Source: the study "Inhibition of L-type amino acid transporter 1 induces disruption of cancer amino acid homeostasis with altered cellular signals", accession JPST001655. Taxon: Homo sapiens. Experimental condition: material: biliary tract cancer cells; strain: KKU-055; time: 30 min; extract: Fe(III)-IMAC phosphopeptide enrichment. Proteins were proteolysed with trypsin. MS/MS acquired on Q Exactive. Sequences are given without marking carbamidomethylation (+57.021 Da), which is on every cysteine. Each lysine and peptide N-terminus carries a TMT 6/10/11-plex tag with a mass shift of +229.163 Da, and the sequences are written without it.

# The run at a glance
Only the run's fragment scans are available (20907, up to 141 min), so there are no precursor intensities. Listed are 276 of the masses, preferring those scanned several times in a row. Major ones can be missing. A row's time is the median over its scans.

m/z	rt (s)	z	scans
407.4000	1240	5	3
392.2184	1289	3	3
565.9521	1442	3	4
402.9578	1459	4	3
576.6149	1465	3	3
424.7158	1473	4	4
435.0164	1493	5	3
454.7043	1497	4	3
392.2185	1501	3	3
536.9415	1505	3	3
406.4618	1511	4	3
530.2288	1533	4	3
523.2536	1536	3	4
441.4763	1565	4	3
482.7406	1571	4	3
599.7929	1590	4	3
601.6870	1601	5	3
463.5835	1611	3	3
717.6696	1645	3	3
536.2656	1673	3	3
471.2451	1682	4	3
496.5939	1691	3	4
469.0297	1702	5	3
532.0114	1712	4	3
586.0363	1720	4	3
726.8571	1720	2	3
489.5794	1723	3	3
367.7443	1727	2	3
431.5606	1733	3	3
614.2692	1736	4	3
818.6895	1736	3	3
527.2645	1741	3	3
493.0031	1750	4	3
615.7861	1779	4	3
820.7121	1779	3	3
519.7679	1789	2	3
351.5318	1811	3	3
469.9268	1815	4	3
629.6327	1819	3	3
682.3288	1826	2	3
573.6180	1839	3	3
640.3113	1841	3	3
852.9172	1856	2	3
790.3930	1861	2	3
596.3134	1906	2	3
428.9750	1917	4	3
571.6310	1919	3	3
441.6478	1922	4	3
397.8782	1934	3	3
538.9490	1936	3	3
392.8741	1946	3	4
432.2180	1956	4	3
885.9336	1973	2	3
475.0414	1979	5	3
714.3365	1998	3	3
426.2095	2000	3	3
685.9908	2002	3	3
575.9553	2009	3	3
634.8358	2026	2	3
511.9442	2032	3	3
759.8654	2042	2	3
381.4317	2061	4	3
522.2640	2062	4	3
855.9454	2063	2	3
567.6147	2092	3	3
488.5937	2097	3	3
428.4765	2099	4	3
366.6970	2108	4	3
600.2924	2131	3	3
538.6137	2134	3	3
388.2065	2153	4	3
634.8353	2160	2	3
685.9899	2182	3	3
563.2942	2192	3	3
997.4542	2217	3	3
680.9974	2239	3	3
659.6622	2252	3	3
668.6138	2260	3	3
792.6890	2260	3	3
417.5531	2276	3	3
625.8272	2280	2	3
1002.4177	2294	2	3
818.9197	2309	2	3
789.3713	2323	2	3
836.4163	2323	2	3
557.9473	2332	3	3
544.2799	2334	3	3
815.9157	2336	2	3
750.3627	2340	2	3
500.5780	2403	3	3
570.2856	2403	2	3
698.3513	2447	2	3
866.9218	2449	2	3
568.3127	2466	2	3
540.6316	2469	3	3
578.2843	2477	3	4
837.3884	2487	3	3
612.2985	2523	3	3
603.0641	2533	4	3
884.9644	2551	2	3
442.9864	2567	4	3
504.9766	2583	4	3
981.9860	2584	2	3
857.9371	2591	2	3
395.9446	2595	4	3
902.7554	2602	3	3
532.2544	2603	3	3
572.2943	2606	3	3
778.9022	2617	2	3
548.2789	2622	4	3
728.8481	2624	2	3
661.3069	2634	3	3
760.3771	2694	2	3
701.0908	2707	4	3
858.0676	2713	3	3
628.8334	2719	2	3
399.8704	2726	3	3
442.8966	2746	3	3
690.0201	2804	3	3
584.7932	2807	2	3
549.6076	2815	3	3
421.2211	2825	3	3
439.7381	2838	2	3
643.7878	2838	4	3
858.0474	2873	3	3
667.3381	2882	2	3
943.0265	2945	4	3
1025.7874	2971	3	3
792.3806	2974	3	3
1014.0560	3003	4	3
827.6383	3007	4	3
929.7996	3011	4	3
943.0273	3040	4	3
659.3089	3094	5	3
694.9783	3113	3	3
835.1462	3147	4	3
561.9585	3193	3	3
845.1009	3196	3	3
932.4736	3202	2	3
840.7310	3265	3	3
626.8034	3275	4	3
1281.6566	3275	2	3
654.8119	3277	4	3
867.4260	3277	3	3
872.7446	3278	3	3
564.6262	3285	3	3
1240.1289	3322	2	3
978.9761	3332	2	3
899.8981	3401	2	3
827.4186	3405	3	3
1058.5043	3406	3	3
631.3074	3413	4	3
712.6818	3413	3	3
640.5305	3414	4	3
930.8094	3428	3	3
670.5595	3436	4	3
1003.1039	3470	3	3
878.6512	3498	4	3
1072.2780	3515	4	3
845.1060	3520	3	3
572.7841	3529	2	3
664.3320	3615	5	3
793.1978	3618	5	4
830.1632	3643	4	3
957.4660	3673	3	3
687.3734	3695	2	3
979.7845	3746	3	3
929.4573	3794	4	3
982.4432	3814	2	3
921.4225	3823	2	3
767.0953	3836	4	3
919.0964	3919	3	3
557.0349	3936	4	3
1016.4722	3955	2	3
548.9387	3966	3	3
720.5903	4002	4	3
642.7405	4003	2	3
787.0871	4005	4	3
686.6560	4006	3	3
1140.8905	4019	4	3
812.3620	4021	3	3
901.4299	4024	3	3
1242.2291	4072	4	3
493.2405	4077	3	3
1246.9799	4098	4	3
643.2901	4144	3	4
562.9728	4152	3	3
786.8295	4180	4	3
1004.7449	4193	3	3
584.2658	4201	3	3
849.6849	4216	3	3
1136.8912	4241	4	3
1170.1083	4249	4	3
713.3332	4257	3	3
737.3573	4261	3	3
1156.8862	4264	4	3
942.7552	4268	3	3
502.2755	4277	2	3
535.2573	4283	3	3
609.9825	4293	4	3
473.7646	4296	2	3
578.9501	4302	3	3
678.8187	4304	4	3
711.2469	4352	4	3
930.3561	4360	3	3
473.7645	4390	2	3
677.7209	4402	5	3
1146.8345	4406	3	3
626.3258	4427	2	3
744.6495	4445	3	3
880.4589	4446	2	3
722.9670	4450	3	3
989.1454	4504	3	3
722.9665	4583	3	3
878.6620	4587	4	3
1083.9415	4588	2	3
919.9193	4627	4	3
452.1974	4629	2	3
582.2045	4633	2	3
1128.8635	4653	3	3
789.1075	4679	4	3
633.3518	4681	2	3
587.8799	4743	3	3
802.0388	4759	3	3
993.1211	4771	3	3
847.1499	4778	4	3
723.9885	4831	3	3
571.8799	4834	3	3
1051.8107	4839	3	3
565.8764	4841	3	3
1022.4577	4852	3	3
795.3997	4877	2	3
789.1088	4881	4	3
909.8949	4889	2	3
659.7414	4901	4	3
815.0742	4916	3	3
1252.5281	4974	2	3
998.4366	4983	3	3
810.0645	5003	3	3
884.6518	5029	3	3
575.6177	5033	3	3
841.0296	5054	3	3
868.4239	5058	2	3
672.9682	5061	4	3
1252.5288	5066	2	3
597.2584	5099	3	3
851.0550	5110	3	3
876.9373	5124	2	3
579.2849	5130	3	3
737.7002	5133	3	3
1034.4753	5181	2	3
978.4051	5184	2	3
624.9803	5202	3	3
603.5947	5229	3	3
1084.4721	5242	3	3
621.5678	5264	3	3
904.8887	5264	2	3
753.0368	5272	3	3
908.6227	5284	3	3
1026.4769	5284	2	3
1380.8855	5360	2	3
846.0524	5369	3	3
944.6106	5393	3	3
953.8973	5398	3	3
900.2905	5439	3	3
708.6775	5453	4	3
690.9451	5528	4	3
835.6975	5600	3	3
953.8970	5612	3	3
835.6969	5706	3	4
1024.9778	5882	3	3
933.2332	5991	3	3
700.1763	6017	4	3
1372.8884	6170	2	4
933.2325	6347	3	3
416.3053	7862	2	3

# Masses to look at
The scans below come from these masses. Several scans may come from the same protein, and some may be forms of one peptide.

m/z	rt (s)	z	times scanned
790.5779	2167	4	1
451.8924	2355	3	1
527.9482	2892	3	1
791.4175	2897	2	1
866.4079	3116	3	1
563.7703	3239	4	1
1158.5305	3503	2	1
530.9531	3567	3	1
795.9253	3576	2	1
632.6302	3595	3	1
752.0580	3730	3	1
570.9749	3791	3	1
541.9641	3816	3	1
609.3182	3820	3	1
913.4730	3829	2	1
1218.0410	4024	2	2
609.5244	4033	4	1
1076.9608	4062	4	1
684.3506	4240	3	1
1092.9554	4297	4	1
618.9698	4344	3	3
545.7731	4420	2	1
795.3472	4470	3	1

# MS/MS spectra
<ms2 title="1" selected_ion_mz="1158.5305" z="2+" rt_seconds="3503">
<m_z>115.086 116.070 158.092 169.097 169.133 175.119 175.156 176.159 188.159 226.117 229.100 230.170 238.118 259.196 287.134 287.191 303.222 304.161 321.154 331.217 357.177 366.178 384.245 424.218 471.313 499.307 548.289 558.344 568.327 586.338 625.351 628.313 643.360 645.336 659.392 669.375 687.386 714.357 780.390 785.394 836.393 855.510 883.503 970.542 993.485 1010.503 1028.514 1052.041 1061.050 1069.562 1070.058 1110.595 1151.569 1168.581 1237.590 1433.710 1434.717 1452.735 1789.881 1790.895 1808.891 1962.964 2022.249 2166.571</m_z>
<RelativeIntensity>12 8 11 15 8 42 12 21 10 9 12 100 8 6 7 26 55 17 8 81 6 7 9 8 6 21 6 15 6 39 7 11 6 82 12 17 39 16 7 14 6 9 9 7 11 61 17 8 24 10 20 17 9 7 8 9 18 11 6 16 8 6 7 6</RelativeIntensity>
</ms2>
Potential peptides:
1. TPASTPVSGT(ph)PQAS(ph)PMIER (confidence 80%)
2. TPASTPVS(ph)GTPQAS(ph)PMIER (confidence 15%)
Identified fragments (best match): y1-NH3 at 158.092, int PA at 169.097, y1 at 175.119, int PQ at 226.117, int PM at 229.100, tag ion at 230.170, y2-NH3 at 287.134, a1 at 303.222, y2 at 304.161, b1 at 331.217, int PAST at 357.177, a3 at 471.313, b3 at 499.307, y4 at 548.289, a4 at 558.344, b4-H2O at 568.327, b4 at 586.338, y5-NH3 at 628.313, y5 at 645.336, a5 at 659.392, b5-H2O at 669.375, b5 at 687.386, y6-H3PO4 at 714.357, y7-H3PO4 at 785.394, a7 at 855.510, b7 at 883.503, b8 at 970.542, y9-H3PO4 at 1010.503, b10-H3PO4 at 1110.595

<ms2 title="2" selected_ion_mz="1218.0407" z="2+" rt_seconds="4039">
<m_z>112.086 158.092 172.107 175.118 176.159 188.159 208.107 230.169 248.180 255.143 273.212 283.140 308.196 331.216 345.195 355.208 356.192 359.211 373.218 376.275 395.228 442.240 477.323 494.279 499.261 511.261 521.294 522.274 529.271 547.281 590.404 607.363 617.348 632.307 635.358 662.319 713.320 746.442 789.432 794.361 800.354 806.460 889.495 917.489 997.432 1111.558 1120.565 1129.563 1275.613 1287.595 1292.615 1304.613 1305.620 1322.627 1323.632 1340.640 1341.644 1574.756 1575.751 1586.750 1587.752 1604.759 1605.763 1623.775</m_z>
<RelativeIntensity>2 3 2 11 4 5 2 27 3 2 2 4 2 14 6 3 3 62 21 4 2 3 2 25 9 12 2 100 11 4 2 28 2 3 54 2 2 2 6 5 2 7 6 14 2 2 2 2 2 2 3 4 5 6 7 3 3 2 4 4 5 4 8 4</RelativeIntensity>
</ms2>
Potential peptides:
1. EYIPGQPPLS(ph)QSSDSS(ph)PTR (confidence 25%)
2. EYIPGQPPLSQS(ph)SDSS(ph)PTR (confidence 20%)
3. EYIPGQPPLSQSS(ph)DSS(ph)PTR (confidence 20%)
4. EYIPGQPPLS(ph)QSS(ph)DSSPTR (confidence 10%)
Identified fragments (best match): imm R-NH3 at 112.086, y1-NH3 at 158.092, y1 at 175.118, tag ion at 230.169, int PGQ at 283.140, int PPL at 308.196, a1 at 331.216, y3-H2O at 355.208, y3-NH3 at 356.192, b1 at 359.211, y3 at 373.218, y4-H3PO4 at 442.240, a2 at 494.279, b2 at 522.274, y5-H3PO4 at 529.271, a3 at 607.363, b3-H2O at 617.348, b3 at 635.358, b5 at 789.432, a6 at 889.495, b6 at 917.489

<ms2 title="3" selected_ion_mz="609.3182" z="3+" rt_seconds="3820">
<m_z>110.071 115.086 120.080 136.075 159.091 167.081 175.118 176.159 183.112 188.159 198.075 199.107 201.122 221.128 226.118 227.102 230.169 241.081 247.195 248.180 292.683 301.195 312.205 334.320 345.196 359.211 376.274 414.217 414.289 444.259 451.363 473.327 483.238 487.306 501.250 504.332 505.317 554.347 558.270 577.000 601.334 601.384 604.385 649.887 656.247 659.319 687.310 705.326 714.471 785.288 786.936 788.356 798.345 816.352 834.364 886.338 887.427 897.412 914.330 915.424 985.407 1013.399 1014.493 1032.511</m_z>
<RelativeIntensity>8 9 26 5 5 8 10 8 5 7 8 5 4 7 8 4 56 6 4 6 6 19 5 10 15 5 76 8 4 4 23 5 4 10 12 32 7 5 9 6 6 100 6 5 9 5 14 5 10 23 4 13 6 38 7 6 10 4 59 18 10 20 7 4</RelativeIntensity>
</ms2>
Potential peptides:
1. DS(ph)SGEEVVIPQK (confidence 75%)
2. DSS(ph)GEEVVIPQK (confidence 25%)
Identified fragments (best match): int PQ at 226.118, tag ion at 230.169, y3-NH3++ at 292.683, y3++ at 301.195, b1 at 345.196, y1 at 376.274, b2-H3PO4 at 414.217, y2-NH3 at 487.306, b3-H3PO4 at 501.250, y2 at 504.332, b4-H3PO4 at 558.270, y3 at 601.384, b4 at 656.247, b5-H3PO4 at 687.310, y4 at 714.471, b5 at 785.288, b6-H3PO4 at 816.352, a6 at 886.338, b6 at 914.330, b7-H3PO4 at 915.424, a7 at 985.407, b7 at 1013.399, b8-H3PO4 at 1014.493

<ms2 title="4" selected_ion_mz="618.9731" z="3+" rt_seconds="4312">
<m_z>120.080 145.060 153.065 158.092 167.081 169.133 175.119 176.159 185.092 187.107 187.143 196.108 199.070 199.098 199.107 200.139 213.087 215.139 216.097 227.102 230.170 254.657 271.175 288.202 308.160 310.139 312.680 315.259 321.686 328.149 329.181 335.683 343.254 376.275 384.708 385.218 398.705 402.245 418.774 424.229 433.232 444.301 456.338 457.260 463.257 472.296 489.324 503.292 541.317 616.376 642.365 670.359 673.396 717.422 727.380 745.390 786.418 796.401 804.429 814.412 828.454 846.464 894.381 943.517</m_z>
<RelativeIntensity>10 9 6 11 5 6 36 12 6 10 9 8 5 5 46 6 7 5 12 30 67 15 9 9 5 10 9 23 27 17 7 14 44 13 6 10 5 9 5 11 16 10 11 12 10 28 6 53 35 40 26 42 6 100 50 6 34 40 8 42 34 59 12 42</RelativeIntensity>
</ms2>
Potential peptides:
1. LES(ph)EGSPETLTNLR (confidence 98%)
Identified fragments: int GS at 145.060, y1-NH3 at 158.092, int SP-H2O at 167.081, y1 at 175.119, int SP at 185.092, int TL-CO at 187.143, int PE-CO at 199.107, int TL at 215.139, int TN at 216.097, int PE at 227.102, tag ion at 230.170, y2-NH3 at 271.175, y2 at 288.202, int PET-H2O at 310.139, a1 at 315.259, int PET at 328.149, int LTN at 329.181, b1 at 343.254, y3-NH3 at 385.218, y3 at 402.245, a2 at 444.301, y8-H2O++ at 463.257, b2 at 472.296, y4 at 503.292, b3-H3PO4 at 541.317, y5 at 616.376, b4-H3PO4 at 670.359, y6 at 717.422, b5-H3PO4 at 727.380, b6-H3PO4 at 814.412, y7-H2O at 828.454, y7 at 846.464, b6-H2O at 894.381, y8 at 943.517

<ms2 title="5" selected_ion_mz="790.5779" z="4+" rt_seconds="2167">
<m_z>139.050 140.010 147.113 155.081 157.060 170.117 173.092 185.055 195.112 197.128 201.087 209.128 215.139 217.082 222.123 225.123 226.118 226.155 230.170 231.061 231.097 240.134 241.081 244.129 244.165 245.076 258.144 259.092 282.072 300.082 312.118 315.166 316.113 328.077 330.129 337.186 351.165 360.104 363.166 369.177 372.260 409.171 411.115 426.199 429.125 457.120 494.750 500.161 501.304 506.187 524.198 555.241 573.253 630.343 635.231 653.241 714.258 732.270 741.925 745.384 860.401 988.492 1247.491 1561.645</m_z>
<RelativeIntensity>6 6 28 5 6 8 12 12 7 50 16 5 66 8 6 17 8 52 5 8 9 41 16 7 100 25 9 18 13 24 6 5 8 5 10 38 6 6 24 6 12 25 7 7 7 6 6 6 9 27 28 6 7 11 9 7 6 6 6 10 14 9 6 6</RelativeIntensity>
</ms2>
Potential peptides: unknown

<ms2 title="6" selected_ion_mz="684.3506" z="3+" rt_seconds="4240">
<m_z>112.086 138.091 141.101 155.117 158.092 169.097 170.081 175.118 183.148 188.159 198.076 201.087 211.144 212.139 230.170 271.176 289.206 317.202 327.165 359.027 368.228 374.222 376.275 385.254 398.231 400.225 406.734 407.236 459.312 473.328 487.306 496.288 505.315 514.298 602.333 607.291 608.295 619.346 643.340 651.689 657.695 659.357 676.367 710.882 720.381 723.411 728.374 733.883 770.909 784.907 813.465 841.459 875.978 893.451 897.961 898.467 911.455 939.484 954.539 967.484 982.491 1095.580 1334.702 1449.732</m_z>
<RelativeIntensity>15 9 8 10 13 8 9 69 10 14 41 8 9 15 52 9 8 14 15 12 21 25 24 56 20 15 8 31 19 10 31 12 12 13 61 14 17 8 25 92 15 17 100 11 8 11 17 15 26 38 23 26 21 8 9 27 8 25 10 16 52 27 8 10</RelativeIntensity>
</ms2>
Potential peptides:
1. SGLN(deam)GS(ph)ILAEREEPLR (confidence 90%)
Identified fragments: imm R-NH3 at 112.086, y1-NH3 at 158.092, y1 at 175.118, int PL-CO at 183.148, int AE at 201.087, int PL at 211.144, tag ion at 230.170, y2-NH3 at 271.176, a1 at 289.206, b1 at 317.202, y3-NH3 at 368.228, b2 at 374.222, y3 at 385.254, y6++ at 400.225, a3 at 459.312, b3 at 487.306, y4-H2O at 496.288, y4 at 514.298, b4 at 602.333, y5 at 643.340, prec-H3PO4+++ at 651.689, b5 at 659.357, y12-H3PO4++ at 676.367, b12-H3PO4++ at 720.381, b6-H3PO4 at 728.374, y13-H3PO4++ at 733.883, b13-H3PO4++ at 784.907, b7-H3PO4 at 841.459, y7-NH3 at 911.455, b8-H3PO4 at 954.539, y8-NH3 at 982.491, y9-NH3 at 1095.580

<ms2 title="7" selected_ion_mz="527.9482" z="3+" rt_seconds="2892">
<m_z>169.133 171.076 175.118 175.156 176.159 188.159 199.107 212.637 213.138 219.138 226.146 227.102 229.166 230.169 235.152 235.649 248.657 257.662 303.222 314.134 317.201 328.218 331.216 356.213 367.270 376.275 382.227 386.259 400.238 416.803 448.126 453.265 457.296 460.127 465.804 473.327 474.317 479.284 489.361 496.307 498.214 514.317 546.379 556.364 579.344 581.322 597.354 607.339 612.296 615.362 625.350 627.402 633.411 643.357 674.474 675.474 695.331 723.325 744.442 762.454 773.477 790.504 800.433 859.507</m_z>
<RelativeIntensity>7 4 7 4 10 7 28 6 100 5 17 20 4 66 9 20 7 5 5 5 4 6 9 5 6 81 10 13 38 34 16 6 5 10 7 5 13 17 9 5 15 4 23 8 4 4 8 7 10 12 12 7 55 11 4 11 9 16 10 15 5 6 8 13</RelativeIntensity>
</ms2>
Potential peptides:
1. TS(ph)PQPESGIK (confidence 98%)
Identified fragments: tag ion at 230.169, a1 at 303.222, int PES at 314.134, b1 at 331.216, y1 at 376.275, b2-H3PO4 at 400.238, y2 at 489.361, b2 at 498.214, y3 at 546.379, b4-H3PO4 at 625.350, y4 at 633.411, a4 at 695.331, b4 at 723.325, y5-H2O at 744.442, y5 at 762.454, y6 at 859.507

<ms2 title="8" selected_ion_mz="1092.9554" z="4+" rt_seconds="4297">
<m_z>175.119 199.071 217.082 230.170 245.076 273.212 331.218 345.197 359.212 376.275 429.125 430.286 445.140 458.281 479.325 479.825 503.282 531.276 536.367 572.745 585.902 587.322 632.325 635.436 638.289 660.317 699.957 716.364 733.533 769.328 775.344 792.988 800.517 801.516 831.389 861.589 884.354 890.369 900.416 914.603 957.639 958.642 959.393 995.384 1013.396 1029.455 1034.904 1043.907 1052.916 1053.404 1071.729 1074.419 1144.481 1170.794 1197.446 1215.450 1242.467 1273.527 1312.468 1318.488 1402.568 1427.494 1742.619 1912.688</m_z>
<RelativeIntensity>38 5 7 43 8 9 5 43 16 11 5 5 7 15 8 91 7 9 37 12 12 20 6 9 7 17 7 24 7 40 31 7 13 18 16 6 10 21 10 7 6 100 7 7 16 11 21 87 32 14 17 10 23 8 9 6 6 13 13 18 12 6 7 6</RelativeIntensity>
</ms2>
Potential peptides:
1. EVEEDS(ph)EDEEMS(ph)EDEEDDS(ph)SGEEVVIPQKK (confidence 35%)
2. EVEEDS(ph)EDEEMS(ph)EDEEDDSS(ph)GEEVVIPQKK (confidence 35%)
3. EVEEDS(ph)EDEEMSEDEEDDS(ph)S(ph)GEEVVIPQKK (confidence 25%)
Identified fragments (best match): int ED-CO at 217.082, tag ion at 230.170, int ED at 245.076, a1 at 331.218, b1 at 359.212, y1 at 376.275, a2 at 430.286, b2 at 458.281, y4++ at 479.825, y5++ at 536.367, y6++ at 585.902, b3 at 587.322, y7++ at 635.436, y8++ at 699.957, b4 at 716.364, y2 at 733.533, y10++ at 792.988, b5 at 831.389, y3 at 861.589, b6-H3PO4 at 900.416, y4 at 958.642, b7-H3PO4 at 1029.455, y5 at 1071.729, b8-H3PO4 at 1144.481, y6 at 1170.794, b8 at 1242.467, b9-H3PO4 at 1273.527, b10-H3PO4 at 1402.568

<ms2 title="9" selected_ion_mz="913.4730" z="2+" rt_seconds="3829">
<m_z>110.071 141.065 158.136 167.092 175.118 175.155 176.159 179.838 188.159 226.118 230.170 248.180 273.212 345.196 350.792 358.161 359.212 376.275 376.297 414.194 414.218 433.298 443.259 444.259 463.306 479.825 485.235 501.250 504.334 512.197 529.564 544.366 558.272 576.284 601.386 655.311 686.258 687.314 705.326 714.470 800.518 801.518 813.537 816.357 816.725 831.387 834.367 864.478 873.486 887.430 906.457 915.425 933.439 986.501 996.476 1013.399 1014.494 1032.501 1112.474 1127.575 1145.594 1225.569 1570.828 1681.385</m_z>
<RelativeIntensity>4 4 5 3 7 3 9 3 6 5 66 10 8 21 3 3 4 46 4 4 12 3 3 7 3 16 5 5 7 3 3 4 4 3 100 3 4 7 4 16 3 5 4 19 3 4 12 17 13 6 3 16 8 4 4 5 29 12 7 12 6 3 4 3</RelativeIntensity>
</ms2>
Potential peptides:
1. DS(ph)SGEEVVIPQK (confidence 95%)
Identified fragments: int PQ at 226.118, tag ion at 230.170, b1 at 345.196, int EEV at 358.161, y1 at 376.275, b2-H3PO4 at 414.218, b3-H3PO4 at 501.250, y2 at 504.334, b2 at 512.197, b4-H3PO4 at 558.272, y3 at 601.386, b5-H3PO4 at 687.314, y4 at 714.470, y5 at 813.537, b6-H3PO4 at 816.357, prec-H3PO4++ at 864.478, b7-H3PO4 at 915.425, b7 at 1013.399, b8-H3PO4 at 1014.494, b8 at 1112.474, b9-H3PO4 at 1127.575

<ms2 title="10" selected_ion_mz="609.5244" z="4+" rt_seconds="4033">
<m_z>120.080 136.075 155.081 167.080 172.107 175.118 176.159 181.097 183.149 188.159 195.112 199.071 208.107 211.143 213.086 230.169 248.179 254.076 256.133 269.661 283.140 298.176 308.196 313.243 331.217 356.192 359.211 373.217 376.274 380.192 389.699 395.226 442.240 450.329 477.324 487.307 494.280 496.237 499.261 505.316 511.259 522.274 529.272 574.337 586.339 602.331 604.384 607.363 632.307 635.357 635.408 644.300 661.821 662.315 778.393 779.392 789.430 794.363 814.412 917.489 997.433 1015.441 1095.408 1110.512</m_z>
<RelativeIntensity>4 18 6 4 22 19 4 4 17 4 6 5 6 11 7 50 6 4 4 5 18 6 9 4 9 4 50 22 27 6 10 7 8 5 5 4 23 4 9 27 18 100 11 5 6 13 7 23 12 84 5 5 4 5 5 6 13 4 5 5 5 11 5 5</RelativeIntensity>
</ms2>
Potential peptides:
1. EYIPGQPPLSQSS(ph)DSS(ph)PTR (confidence 40%)
2. EYIPGQPPLSQS(ph)SDSS(ph)PTR (confidence 40%)
3. EYIPGQPPLS(ph)QSSDSS(ph)PTR (confidence 10%)
Identified fragments (best match): imm Y at 136.075, int PG at 155.081, y1 at 175.118, int IP-CO at 183.149, int PP at 195.112, int IP at 211.143, tag ion at 230.169, int PGQ at 283.140, int PLS at 298.176, int PPL at 308.196, a1 at 331.217, y3-NH3 at 356.192, b1 at 359.211, y3 at 373.217, int PGQP at 380.192, int PPLS at 395.226, y4-H3PO4 at 442.240, a2 at 494.280, b2 at 522.274, y5-H3PO4 at 529.272, a3 at 607.363, b3 at 635.357, y6-H3PO4 at 644.300, b5 at 789.430, b6 at 917.489

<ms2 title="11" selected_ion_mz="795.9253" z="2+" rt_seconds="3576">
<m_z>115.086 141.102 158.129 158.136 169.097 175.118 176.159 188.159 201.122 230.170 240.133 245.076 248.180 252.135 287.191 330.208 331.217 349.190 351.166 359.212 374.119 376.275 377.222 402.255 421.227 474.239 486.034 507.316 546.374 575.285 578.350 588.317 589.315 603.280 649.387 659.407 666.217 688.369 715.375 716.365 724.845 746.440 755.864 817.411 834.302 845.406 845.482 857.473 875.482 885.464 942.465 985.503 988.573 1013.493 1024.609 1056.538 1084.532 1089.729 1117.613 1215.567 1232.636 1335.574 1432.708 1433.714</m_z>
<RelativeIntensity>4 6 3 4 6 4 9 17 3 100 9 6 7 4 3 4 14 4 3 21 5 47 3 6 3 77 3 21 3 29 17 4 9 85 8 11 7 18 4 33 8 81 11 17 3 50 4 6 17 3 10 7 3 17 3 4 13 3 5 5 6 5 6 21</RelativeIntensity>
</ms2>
Potential peptides:
1. EDEIEPAAMK (confidence 99%)
Identified fragments: int PA-CO at 141.102, int PA at 169.097, tag ion at 230.170, int PAA at 240.133, int DE at 245.076, a1 at 331.217, b1 at 359.212, y1 at 376.275, b2 at 474.239, y2 at 507.316, a3 at 575.285, y3 at 578.350, b3 at 603.280, y4 at 649.387, a4 at 688.369, b4 at 716.365, y5 at 746.440, a5 at 817.411, b5 at 845.406, y6-H2O at 857.473, y6 at 875.482, b6 at 942.465, a7 at 985.503, y7 at 988.573, b7 at 1013.493, a8 at 1056.538, b8 at 1084.532, y8 at 1117.613, b9 at 1215.567, y9 at 1232.636

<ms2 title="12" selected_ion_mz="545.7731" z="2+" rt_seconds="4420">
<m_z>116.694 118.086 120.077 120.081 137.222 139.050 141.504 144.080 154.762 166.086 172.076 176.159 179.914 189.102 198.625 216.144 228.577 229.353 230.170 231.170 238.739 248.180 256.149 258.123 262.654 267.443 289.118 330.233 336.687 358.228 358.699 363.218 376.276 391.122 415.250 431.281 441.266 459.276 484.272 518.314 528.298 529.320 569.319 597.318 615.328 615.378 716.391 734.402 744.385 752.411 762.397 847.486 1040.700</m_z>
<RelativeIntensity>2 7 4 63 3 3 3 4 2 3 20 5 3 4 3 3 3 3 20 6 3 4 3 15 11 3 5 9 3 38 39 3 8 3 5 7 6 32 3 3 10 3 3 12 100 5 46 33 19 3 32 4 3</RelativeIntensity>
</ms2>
Potential peptides:
1. QTSS(ph)FLV (confidence 85%)
2. QTS(ph)SFLV (confidence 15%)
Identified fragments (best match): y1 at 118.086, imm F at 120.081, tag ion at 230.170, y2 at 231.170, a1 at 330.233, b1 at 358.228, a2 at 431.281, b2-H2O at 441.266, b2 at 459.276, a3 at 518.314, b3-H2O at 528.298, b4-H3PO4 at 615.328, b5-H3PO4 at 762.397

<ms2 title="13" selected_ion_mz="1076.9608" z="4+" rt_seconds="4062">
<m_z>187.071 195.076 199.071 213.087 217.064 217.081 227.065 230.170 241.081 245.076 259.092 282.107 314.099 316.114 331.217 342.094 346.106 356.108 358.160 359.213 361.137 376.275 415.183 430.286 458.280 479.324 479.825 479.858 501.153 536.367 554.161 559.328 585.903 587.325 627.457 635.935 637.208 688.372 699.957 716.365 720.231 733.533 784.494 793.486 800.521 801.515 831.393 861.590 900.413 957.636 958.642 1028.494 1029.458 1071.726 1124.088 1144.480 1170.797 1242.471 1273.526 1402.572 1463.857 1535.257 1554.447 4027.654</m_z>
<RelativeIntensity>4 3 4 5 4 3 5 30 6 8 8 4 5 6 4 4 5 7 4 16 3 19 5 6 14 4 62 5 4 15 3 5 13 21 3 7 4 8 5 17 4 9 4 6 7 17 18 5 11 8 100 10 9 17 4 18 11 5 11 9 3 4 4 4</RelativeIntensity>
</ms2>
Potential peptides:
1. EVEEDS(ph)EDEEM(ox)S(ph)EDEEDDSSGEEVVIPQKK (confidence 85%)
2. EVEEDS(ph)EDEEM(ox)SEDEEDDS(ph)SGEEVVIPQKK (confidence 5%)
3. EVEEDS(ph)EDEEM(ox)SEDEEDDSS(ph)GEEVVIPQKK (confidence 5%)
Identified fragments (best match): int GE at 187.071, int ED-CO at 217.081, int ED-H2O at 227.065, tag ion at 230.170, int EE-H2O at 241.081, int ED at 245.076, int EE at 259.092, int GEE at 316.114, a1 at 331.217, int VEE at 358.160, b1 at 359.213, int SSGE at 361.137, y1 at 376.275, int GEEV at 415.183, a2 at 430.286, b2 at 458.280, y4++ at 479.825, y5++ at 536.367, a3 at 559.328, y6++ at 585.903, b3 at 587.325, a4 at 688.372, y8++ at 699.957, b4 at 716.365, y2 at 733.533, b5 at 831.393, y3 at 861.590, b6-H3PO4 at 900.413, y4 at 958.642, b7-H3PO4 at 1029.458, y5 at 1071.726, y16++ at 1124.088, b8-H3PO4 at 1144.480, y6 at 1170.797, b8 at 1242.471, b9-H3PO4 at 1273.526, b10-H3PO4 at 1402.572

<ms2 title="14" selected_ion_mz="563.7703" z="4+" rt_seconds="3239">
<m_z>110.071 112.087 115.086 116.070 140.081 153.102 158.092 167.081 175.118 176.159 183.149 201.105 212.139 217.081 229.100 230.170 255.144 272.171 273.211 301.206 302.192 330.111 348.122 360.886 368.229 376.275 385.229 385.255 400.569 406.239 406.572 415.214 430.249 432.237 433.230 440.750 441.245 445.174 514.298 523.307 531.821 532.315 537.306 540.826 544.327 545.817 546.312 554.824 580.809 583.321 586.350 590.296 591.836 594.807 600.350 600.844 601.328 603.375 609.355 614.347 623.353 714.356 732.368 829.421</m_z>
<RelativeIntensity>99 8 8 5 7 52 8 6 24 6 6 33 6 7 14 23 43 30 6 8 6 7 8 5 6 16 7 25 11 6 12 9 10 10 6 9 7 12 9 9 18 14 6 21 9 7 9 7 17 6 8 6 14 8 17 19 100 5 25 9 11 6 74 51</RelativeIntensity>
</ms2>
Potential peptides:
1. AERS(ph)RS(ph)PLHPMSEIPR (confidence 99%)
Identified fragments: imm H at 110.071, imm R-NH3 at 112.087, y1-NH3 at 158.092, y1 at 175.118, int PM-CO at 201.105, int SE at 217.081, int PM at 229.100, tag ion at 230.170, y2-NH3 at 255.144, y2 at 272.171, a1 at 273.211, b1 at 301.206, int MSE-H2O at 330.111, int MSE at 348.122, y3-NH3 at 368.229, y3 at 385.255, b5-H3PO4++ at 406.239, y7++ at 415.214, b2 at 430.249, int PMSE at 445.174, y4 at 514.298, y5-H2O at 583.321, b3 at 586.350, b8-H3PO4++ at 594.807, y5 at 601.328, y6-H2O at 714.356, y6 at 732.368, y7 at 829.421

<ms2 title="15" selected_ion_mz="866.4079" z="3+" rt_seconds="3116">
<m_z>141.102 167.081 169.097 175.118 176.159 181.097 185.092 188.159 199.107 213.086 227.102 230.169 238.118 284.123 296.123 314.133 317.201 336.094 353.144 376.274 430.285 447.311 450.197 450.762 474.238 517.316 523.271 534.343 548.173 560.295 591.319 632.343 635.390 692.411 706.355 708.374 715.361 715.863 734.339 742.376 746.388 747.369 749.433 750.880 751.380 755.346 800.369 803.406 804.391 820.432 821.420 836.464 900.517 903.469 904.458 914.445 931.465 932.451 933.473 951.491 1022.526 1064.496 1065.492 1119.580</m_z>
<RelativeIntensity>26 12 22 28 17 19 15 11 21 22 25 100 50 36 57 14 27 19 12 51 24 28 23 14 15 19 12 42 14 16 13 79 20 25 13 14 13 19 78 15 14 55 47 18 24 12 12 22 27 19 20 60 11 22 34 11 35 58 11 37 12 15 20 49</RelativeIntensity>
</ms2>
Potential peptides:
1. SLSDNGQPGT(ph)PDPADSGGTSAK (confidence 99%)
Identified fragments: tag ion at 230.169, int DPA at 284.123, b1 at 317.201, int PGT(ph) at 336.094, y1 at 376.274, b2 at 430.285, y2 at 447.311, b3 at 517.316, y3 at 534.343, int PGT(ph)PD at 548.173, y10++ at 560.295, b4 at 632.343, y4 at 635.390, y5 at 692.411, b5 at 746.388, y6 at 749.433, b6 at 803.406, y7 at 836.464, a7 at 903.469, b7-NH3 at 914.445, b7 at 931.465, y8-H2O at 933.473, y8 at 951.491, y9 at 1022.526, y10 at 1119.580

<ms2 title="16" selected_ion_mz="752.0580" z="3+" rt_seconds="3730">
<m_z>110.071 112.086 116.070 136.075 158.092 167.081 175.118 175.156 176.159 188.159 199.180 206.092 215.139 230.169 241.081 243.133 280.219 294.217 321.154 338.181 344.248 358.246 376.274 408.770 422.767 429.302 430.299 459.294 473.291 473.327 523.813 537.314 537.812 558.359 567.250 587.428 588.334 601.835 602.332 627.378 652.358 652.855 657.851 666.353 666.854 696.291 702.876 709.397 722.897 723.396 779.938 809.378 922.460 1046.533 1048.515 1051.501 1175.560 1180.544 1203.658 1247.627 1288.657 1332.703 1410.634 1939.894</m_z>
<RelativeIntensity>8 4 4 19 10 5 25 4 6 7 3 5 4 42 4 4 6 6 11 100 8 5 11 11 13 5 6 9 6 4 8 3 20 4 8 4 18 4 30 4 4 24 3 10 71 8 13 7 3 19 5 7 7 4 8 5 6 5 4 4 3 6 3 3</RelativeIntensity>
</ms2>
Potential peptides:
1. KQETEEELIENDYR (confidence 99%)
Identified fragments: imm R-NH3 at 112.086, imm Y at 136.075, y1-NH3 at 158.092, y1 at 175.118, int EL-CO at 215.139, tag ion at 230.169, int EL at 243.133, b1++ at 294.217, y2-NH3 at 321.154, y2 at 338.181, b2++ at 358.246, b3++ at 422.767, b4++ at 473.291, b5++ at 537.812, y4 at 567.250, b1 at 587.428, b6++ at 602.332, b7-H2O++ at 657.851, b7++ at 666.854, y5 at 696.291, b8++ at 723.396, b9++ at 779.938, y6 at 809.378, y7 at 922.460, y8 at 1051.501, y9 at 1180.544, b6 at 1203.658, b7 at 1332.703, y11 at 1410.634

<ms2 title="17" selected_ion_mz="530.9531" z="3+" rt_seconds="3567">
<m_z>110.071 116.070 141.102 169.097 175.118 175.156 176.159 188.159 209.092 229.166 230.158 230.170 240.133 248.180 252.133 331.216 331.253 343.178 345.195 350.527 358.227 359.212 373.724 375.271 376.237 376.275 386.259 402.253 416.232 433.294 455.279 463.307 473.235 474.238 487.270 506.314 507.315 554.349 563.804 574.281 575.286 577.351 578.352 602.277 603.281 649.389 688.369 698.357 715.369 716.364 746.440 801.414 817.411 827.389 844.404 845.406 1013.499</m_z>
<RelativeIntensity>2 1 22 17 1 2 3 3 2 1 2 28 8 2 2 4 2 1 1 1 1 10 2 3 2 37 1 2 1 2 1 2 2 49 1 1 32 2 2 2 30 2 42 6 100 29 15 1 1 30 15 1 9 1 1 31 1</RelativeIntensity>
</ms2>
Same neutral mass as scan 11, at another charge and at about the same time. Shared peaks include scan 11's b4, b5, b7, y1, y2, y3, y4 and y5.
Potential peptides:
1. EDEIEPAAMK (confidence 99%)
Identified fragments: int PA-CO at 141.102, int PA at 169.097, tag ion at 230.170, int PAA at 240.133, a1 at 331.216, b1 at 359.212, y5++ at 373.724, y1 at 376.275, b2 at 474.238, y2 at 507.315, a3 at 575.286, y3 at 578.352, b3 at 603.281, y4 at 649.389, a4 at 688.369, b4-H2O at 698.357, b4 at 716.364, y5 at 746.440, a5 at 817.411, b5-H2O at 827.389, b5 at 845.406, b7 at 1013.499

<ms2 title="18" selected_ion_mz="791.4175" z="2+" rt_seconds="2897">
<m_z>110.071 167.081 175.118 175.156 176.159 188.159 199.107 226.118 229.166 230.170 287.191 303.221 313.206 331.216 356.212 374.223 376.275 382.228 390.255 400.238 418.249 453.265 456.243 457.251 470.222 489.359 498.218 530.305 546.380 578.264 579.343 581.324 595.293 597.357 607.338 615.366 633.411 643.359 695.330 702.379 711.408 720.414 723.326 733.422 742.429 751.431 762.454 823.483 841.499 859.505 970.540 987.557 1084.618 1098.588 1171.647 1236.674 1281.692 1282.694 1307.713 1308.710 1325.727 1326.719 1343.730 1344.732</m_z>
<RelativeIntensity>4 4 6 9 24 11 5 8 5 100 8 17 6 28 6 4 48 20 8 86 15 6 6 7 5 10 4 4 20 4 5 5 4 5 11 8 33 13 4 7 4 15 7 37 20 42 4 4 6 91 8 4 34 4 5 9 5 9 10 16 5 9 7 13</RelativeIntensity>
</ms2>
Same neutral mass as scan 7, at another charge and at about the same time. Recurring here: that scan's b2, b4, y1, y2, y3, y4, y5 and y6.
Potential peptides:
1. TS(ph)PQPESGIK (confidence 90%)
2. T(ph)SPQPESGIK (confidence 5%)
Identified fragments (best match): int PQ at 226.118, tag ion at 230.170, a1 at 303.221, b1 at 331.216, y1 at 376.275, b2-H3PO4 at 400.238, a2 at 470.222, y2 at 489.359, b2 at 498.218, y3 at 546.380, y4 at 633.411, a4 at 695.330, b4 at 723.326, prec-H3PO4++ at 742.429, y5 at 762.454, y6-H2O at 841.499, y6 at 859.505, y7-NH3 at 970.540, y7 at 987.557, y8 at 1084.618

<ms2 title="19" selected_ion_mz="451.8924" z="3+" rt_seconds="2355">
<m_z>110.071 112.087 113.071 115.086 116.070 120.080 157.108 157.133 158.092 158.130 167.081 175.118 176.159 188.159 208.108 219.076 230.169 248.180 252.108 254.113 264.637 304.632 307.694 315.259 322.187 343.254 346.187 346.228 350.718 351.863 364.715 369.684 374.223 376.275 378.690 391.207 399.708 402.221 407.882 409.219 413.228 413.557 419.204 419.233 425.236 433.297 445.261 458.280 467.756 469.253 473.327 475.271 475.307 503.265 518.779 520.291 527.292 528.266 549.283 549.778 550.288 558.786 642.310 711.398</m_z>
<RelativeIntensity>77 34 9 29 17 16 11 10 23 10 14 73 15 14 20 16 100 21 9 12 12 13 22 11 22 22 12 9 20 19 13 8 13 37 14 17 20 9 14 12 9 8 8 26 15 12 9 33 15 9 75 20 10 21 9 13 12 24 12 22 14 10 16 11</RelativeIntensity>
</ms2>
Potential peptides:
1. LDRNHS(ph)FR (confidence 99%)
Identified fragments: imm H at 110.071, imm R-NH3 at 112.087, imm F at 120.080, y1-H2O at 157.108, y1-NH3 at 158.092, y1 at 175.118, tag ion at 230.169, y4-H3PO4++ at 264.637, b3++ at 307.694, a1 at 315.259, y2 at 322.187, b1 at 343.254, b4++ at 364.715, y3-H3PO4 at 391.207, y6-H3PO4++ at 399.708, prec-H3PO4+++ at 419.233, b2 at 458.280, b6-H3PO4++ at 467.756, y4-H3PO4 at 528.266, y5-H3PO4 at 642.310, b4-NH3 at 711.398

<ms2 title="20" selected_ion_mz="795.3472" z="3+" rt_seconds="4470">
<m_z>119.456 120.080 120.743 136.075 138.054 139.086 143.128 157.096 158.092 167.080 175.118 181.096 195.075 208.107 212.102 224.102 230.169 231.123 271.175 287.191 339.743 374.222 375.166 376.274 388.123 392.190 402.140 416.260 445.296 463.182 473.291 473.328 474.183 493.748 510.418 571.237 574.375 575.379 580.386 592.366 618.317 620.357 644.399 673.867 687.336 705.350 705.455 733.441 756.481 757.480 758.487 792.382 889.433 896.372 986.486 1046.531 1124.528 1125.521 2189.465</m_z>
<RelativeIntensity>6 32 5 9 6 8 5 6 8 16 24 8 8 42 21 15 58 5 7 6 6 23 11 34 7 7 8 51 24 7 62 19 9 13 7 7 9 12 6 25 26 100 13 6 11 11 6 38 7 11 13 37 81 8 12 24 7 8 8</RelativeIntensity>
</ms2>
Potential peptides:
1. GSVFLES(ph)DSS(ph)PPSSSDAGLR (confidence 70%)
2. GSVFLES(ph)DS(ph)SPPSSSDAGLR (confidence 15%)
3. GSVFLESDS(ph)S(ph)PPSSSDAGLR (confidence 10%)
Identified fragments (best match): imm F at 120.080, y1-NH3 at 158.092, y1 at 175.118, tag ion at 230.169, y2-NH3 at 271.175, b1 at 287.191, b2 at 374.222, y4 at 416.260, a3 at 445.296, b3 at 473.291, int PSSSD at 474.183, y10++ at 493.748, int PPSSSD at 571.237, a4 at 592.366, y6 at 618.317, b4 at 620.357, y7-H2O at 687.336, y7 at 705.350, b5 at 733.441, y8 at 792.382, y9 at 889.433, y10 at 986.486, b8-H3PO4 at 1046.531

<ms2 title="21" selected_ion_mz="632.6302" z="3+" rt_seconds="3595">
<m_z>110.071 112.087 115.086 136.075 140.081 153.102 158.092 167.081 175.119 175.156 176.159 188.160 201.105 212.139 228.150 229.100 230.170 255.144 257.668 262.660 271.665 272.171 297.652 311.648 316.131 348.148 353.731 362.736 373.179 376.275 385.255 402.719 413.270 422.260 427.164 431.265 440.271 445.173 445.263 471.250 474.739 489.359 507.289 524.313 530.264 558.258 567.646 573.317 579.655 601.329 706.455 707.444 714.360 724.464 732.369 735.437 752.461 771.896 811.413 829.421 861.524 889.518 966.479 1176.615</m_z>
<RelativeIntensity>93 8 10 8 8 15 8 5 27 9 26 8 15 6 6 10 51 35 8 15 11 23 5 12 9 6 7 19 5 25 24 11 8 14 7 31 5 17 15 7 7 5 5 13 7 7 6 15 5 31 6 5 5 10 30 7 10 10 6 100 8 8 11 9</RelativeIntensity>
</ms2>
Compared with scan 14, this peptide measures about 356.18 Da lighter. Recurring here: that scan's y1, y2, y3, y5, y6 and y7.
Potential peptides:
1. S(ph)RS(ph)PLHPMSEIPR (confidence 99%)
Identified fragments: imm H at 110.071, imm R-NH3 at 112.087, y1-NH3 at 158.092, y1 at 175.119, int PM-CO at 201.105, b2-H3PO4++ at 228.150, int PM at 229.100, tag ion at 230.170, y2-NH3 at 255.144, y2 at 272.171, b3-H3PO4++ at 311.648, int PMS at 316.131, y3 at 385.255, int PMSE at 445.173, y8-H2O++ at 474.739, int PMSEI at 558.258, y5 at 601.329, y6-H2O at 714.360, y6 at 732.369, y7-H2O at 811.413, y7 at 829.421, y8 at 966.479, y10 at 1176.615

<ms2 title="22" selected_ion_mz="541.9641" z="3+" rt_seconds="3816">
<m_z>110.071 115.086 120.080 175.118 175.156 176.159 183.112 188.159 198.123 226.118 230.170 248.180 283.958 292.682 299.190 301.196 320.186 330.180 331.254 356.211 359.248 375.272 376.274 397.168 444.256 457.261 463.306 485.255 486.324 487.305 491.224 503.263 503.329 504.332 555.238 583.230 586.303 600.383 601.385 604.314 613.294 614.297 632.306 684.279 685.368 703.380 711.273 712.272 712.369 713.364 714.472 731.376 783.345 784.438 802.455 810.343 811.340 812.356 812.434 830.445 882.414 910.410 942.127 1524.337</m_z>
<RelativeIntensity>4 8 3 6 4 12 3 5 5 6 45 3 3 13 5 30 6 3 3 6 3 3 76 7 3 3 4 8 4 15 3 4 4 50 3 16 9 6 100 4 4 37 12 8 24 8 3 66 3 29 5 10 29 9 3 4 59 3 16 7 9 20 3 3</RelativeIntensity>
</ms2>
Relative to scan 9, the neutral mass is about 202.06 Da lighter. Recurring here: scan 9's y1, y2, y3 and y4. Shifted by that mass: that scan's b7 to 811.340 (b5 here), b8 to 910.410 (b6 here).
Potential peptides:
1. S(ph)GEEVVIPQK (confidence 99%)
Identified fragments: int PQ-CO at 198.123, int PQ at 226.118, tag ion at 230.170, y3-NH3++ at 292.682, y3++ at 301.196, b2-H3PO4 at 356.211, y1-NH3 at 359.248, y1 at 376.274, b1 at 397.168, b3-H3PO4 at 485.255, y2-H2O at 486.324, y2-NH3 at 487.305, y2 at 504.332, a3 at 555.238, b3 at 583.230, y3 at 601.385, b4-H3PO4 at 614.297, a4 at 684.279, b4 at 712.272, b5-H3PO4 at 713.364, y4 at 714.472, a5 at 783.345, b5 at 811.340, b6-H3PO4 at 812.434, a6 at 882.414, b6 at 910.410

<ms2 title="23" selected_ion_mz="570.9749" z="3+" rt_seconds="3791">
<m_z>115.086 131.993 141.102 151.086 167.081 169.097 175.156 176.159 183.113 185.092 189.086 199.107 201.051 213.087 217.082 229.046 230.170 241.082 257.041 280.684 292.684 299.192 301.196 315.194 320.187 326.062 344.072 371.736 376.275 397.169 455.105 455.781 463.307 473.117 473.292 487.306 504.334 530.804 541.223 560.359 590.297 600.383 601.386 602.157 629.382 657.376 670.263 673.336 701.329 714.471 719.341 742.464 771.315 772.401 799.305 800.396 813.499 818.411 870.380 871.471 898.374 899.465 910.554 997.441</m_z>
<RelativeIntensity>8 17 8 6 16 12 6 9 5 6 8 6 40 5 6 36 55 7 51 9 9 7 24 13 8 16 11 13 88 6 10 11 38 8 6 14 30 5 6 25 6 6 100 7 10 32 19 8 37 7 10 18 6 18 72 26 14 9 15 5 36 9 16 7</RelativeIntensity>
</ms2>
Compared with scan 22, this peptide measures about 87.03 Da heavier. Recurring here: scan 22's b1, y1, y2, y3, y3++ and y4. Moved by the same mass: scan 22's b3 to 670.263 (b4 here), b4 to 799.305 (b5 here), b5 to 898.374 (b6 here), b6 to 997.441 (b7 here).
Potential peptides:
1. S(ph)SGEEVVIPQK (confidence 85%)
2. SS(ph)GEEVVIPQK (confidence 15%)
Identified fragments (best match): tag ion at 230.170, y3-NH3++ at 292.684, y3++ at 301.196, y1 at 376.275, b1 at 397.169, y2-NH3 at 487.306, y2 at 504.334, b3 at 541.223, y3 at 601.386, b4 at 670.263, b5-H3PO4 at 701.329, y4 at 714.471, a5 at 771.315, b5 at 799.305, b6-H3PO4 at 800.396, a6 at 870.380, b6 at 898.374, b7-H3PO4 at 899.465, b7 at 997.441

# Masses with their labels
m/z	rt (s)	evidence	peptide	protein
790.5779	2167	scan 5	unknown	-
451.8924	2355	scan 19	LDRNHS(ph)FR	DAB2IP
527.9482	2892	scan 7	TS(ph)PQPESGIK	RILPL1
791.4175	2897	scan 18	TS(ph)PQPESGIK (site uncertain)	RILPL1
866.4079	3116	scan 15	SLSDNGQPGT(ph)PDPADSGGTSAK	UTP20
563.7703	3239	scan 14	AERS(ph)RS(ph)PLHPMSEIPR	RLIM
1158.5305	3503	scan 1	TPASTPVSGT(ph)PQAS(ph)PMIER (site uncertain)	BAIAP2L1
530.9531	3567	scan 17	EDEIEPAAMK	NCL
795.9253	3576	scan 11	EDEIEPAAMK	NCL
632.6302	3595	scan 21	S(ph)RS(ph)PLHPMSEIPR	RLIM
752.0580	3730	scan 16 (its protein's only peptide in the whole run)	KQETEEELIENDYR	CCDC138 (rests on one peptide)
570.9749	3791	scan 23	S(ph)SGEEVVIPQK (site uncertain)	NCL
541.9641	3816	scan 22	S(ph)GEEVVIPQK	NCL
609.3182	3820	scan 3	DS(ph)SGEEVVIPQK (site uncertain)	NCL
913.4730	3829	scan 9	DS(ph)SGEEVVIPQK	NCL
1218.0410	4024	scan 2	EYIPGQPPLS(ph)QSSDSS(ph)PTR (only a guess)	EPRS1, if the peptide is right
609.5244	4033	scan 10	EYIPGQPPLSQSS(ph)DSS(ph)PTR (site uncertain)	EPRS1
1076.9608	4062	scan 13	EVEEDS(ph)EDEEM(ox)S(ph)EDEEDDSSGEEVVIPQKK (site uncertain)	NCL
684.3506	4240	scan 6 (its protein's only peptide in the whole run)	SGLN(deam)GS(ph)ILAEREEPLR	CENPN (rests on one peptide)
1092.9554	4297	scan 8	EVEEDS(ph)EDEEMS(ph)EDEEDDS(ph)SGEEVVIPQKK (site uncertain)	NCL
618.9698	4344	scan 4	LES(ph)EGSPETLTNLR	HACD3
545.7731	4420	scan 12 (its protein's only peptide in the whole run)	QTSS(ph)FLV (site uncertain)	F11R (rests on one peptide)
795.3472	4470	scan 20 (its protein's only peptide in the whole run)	GSVFLES(ph)DSS(ph)PPSSSDAGLR (site uncertain)	TBC1D16 (rests on one peptide)

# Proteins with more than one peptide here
- Scans 3, 8, 9, 11, 13, 17, 22 and 23: 5 peptides of Nucleolin (NCL, P19338). These scans cover residues 23-52 and 167-176 of its 710 residues.
- Scans 14 and 21: 2 peptides of E3 ubiquitin-protein ligase RLIM (RLIM, Q9NVW2). These scans cover residues 225-240 of its 624 residues.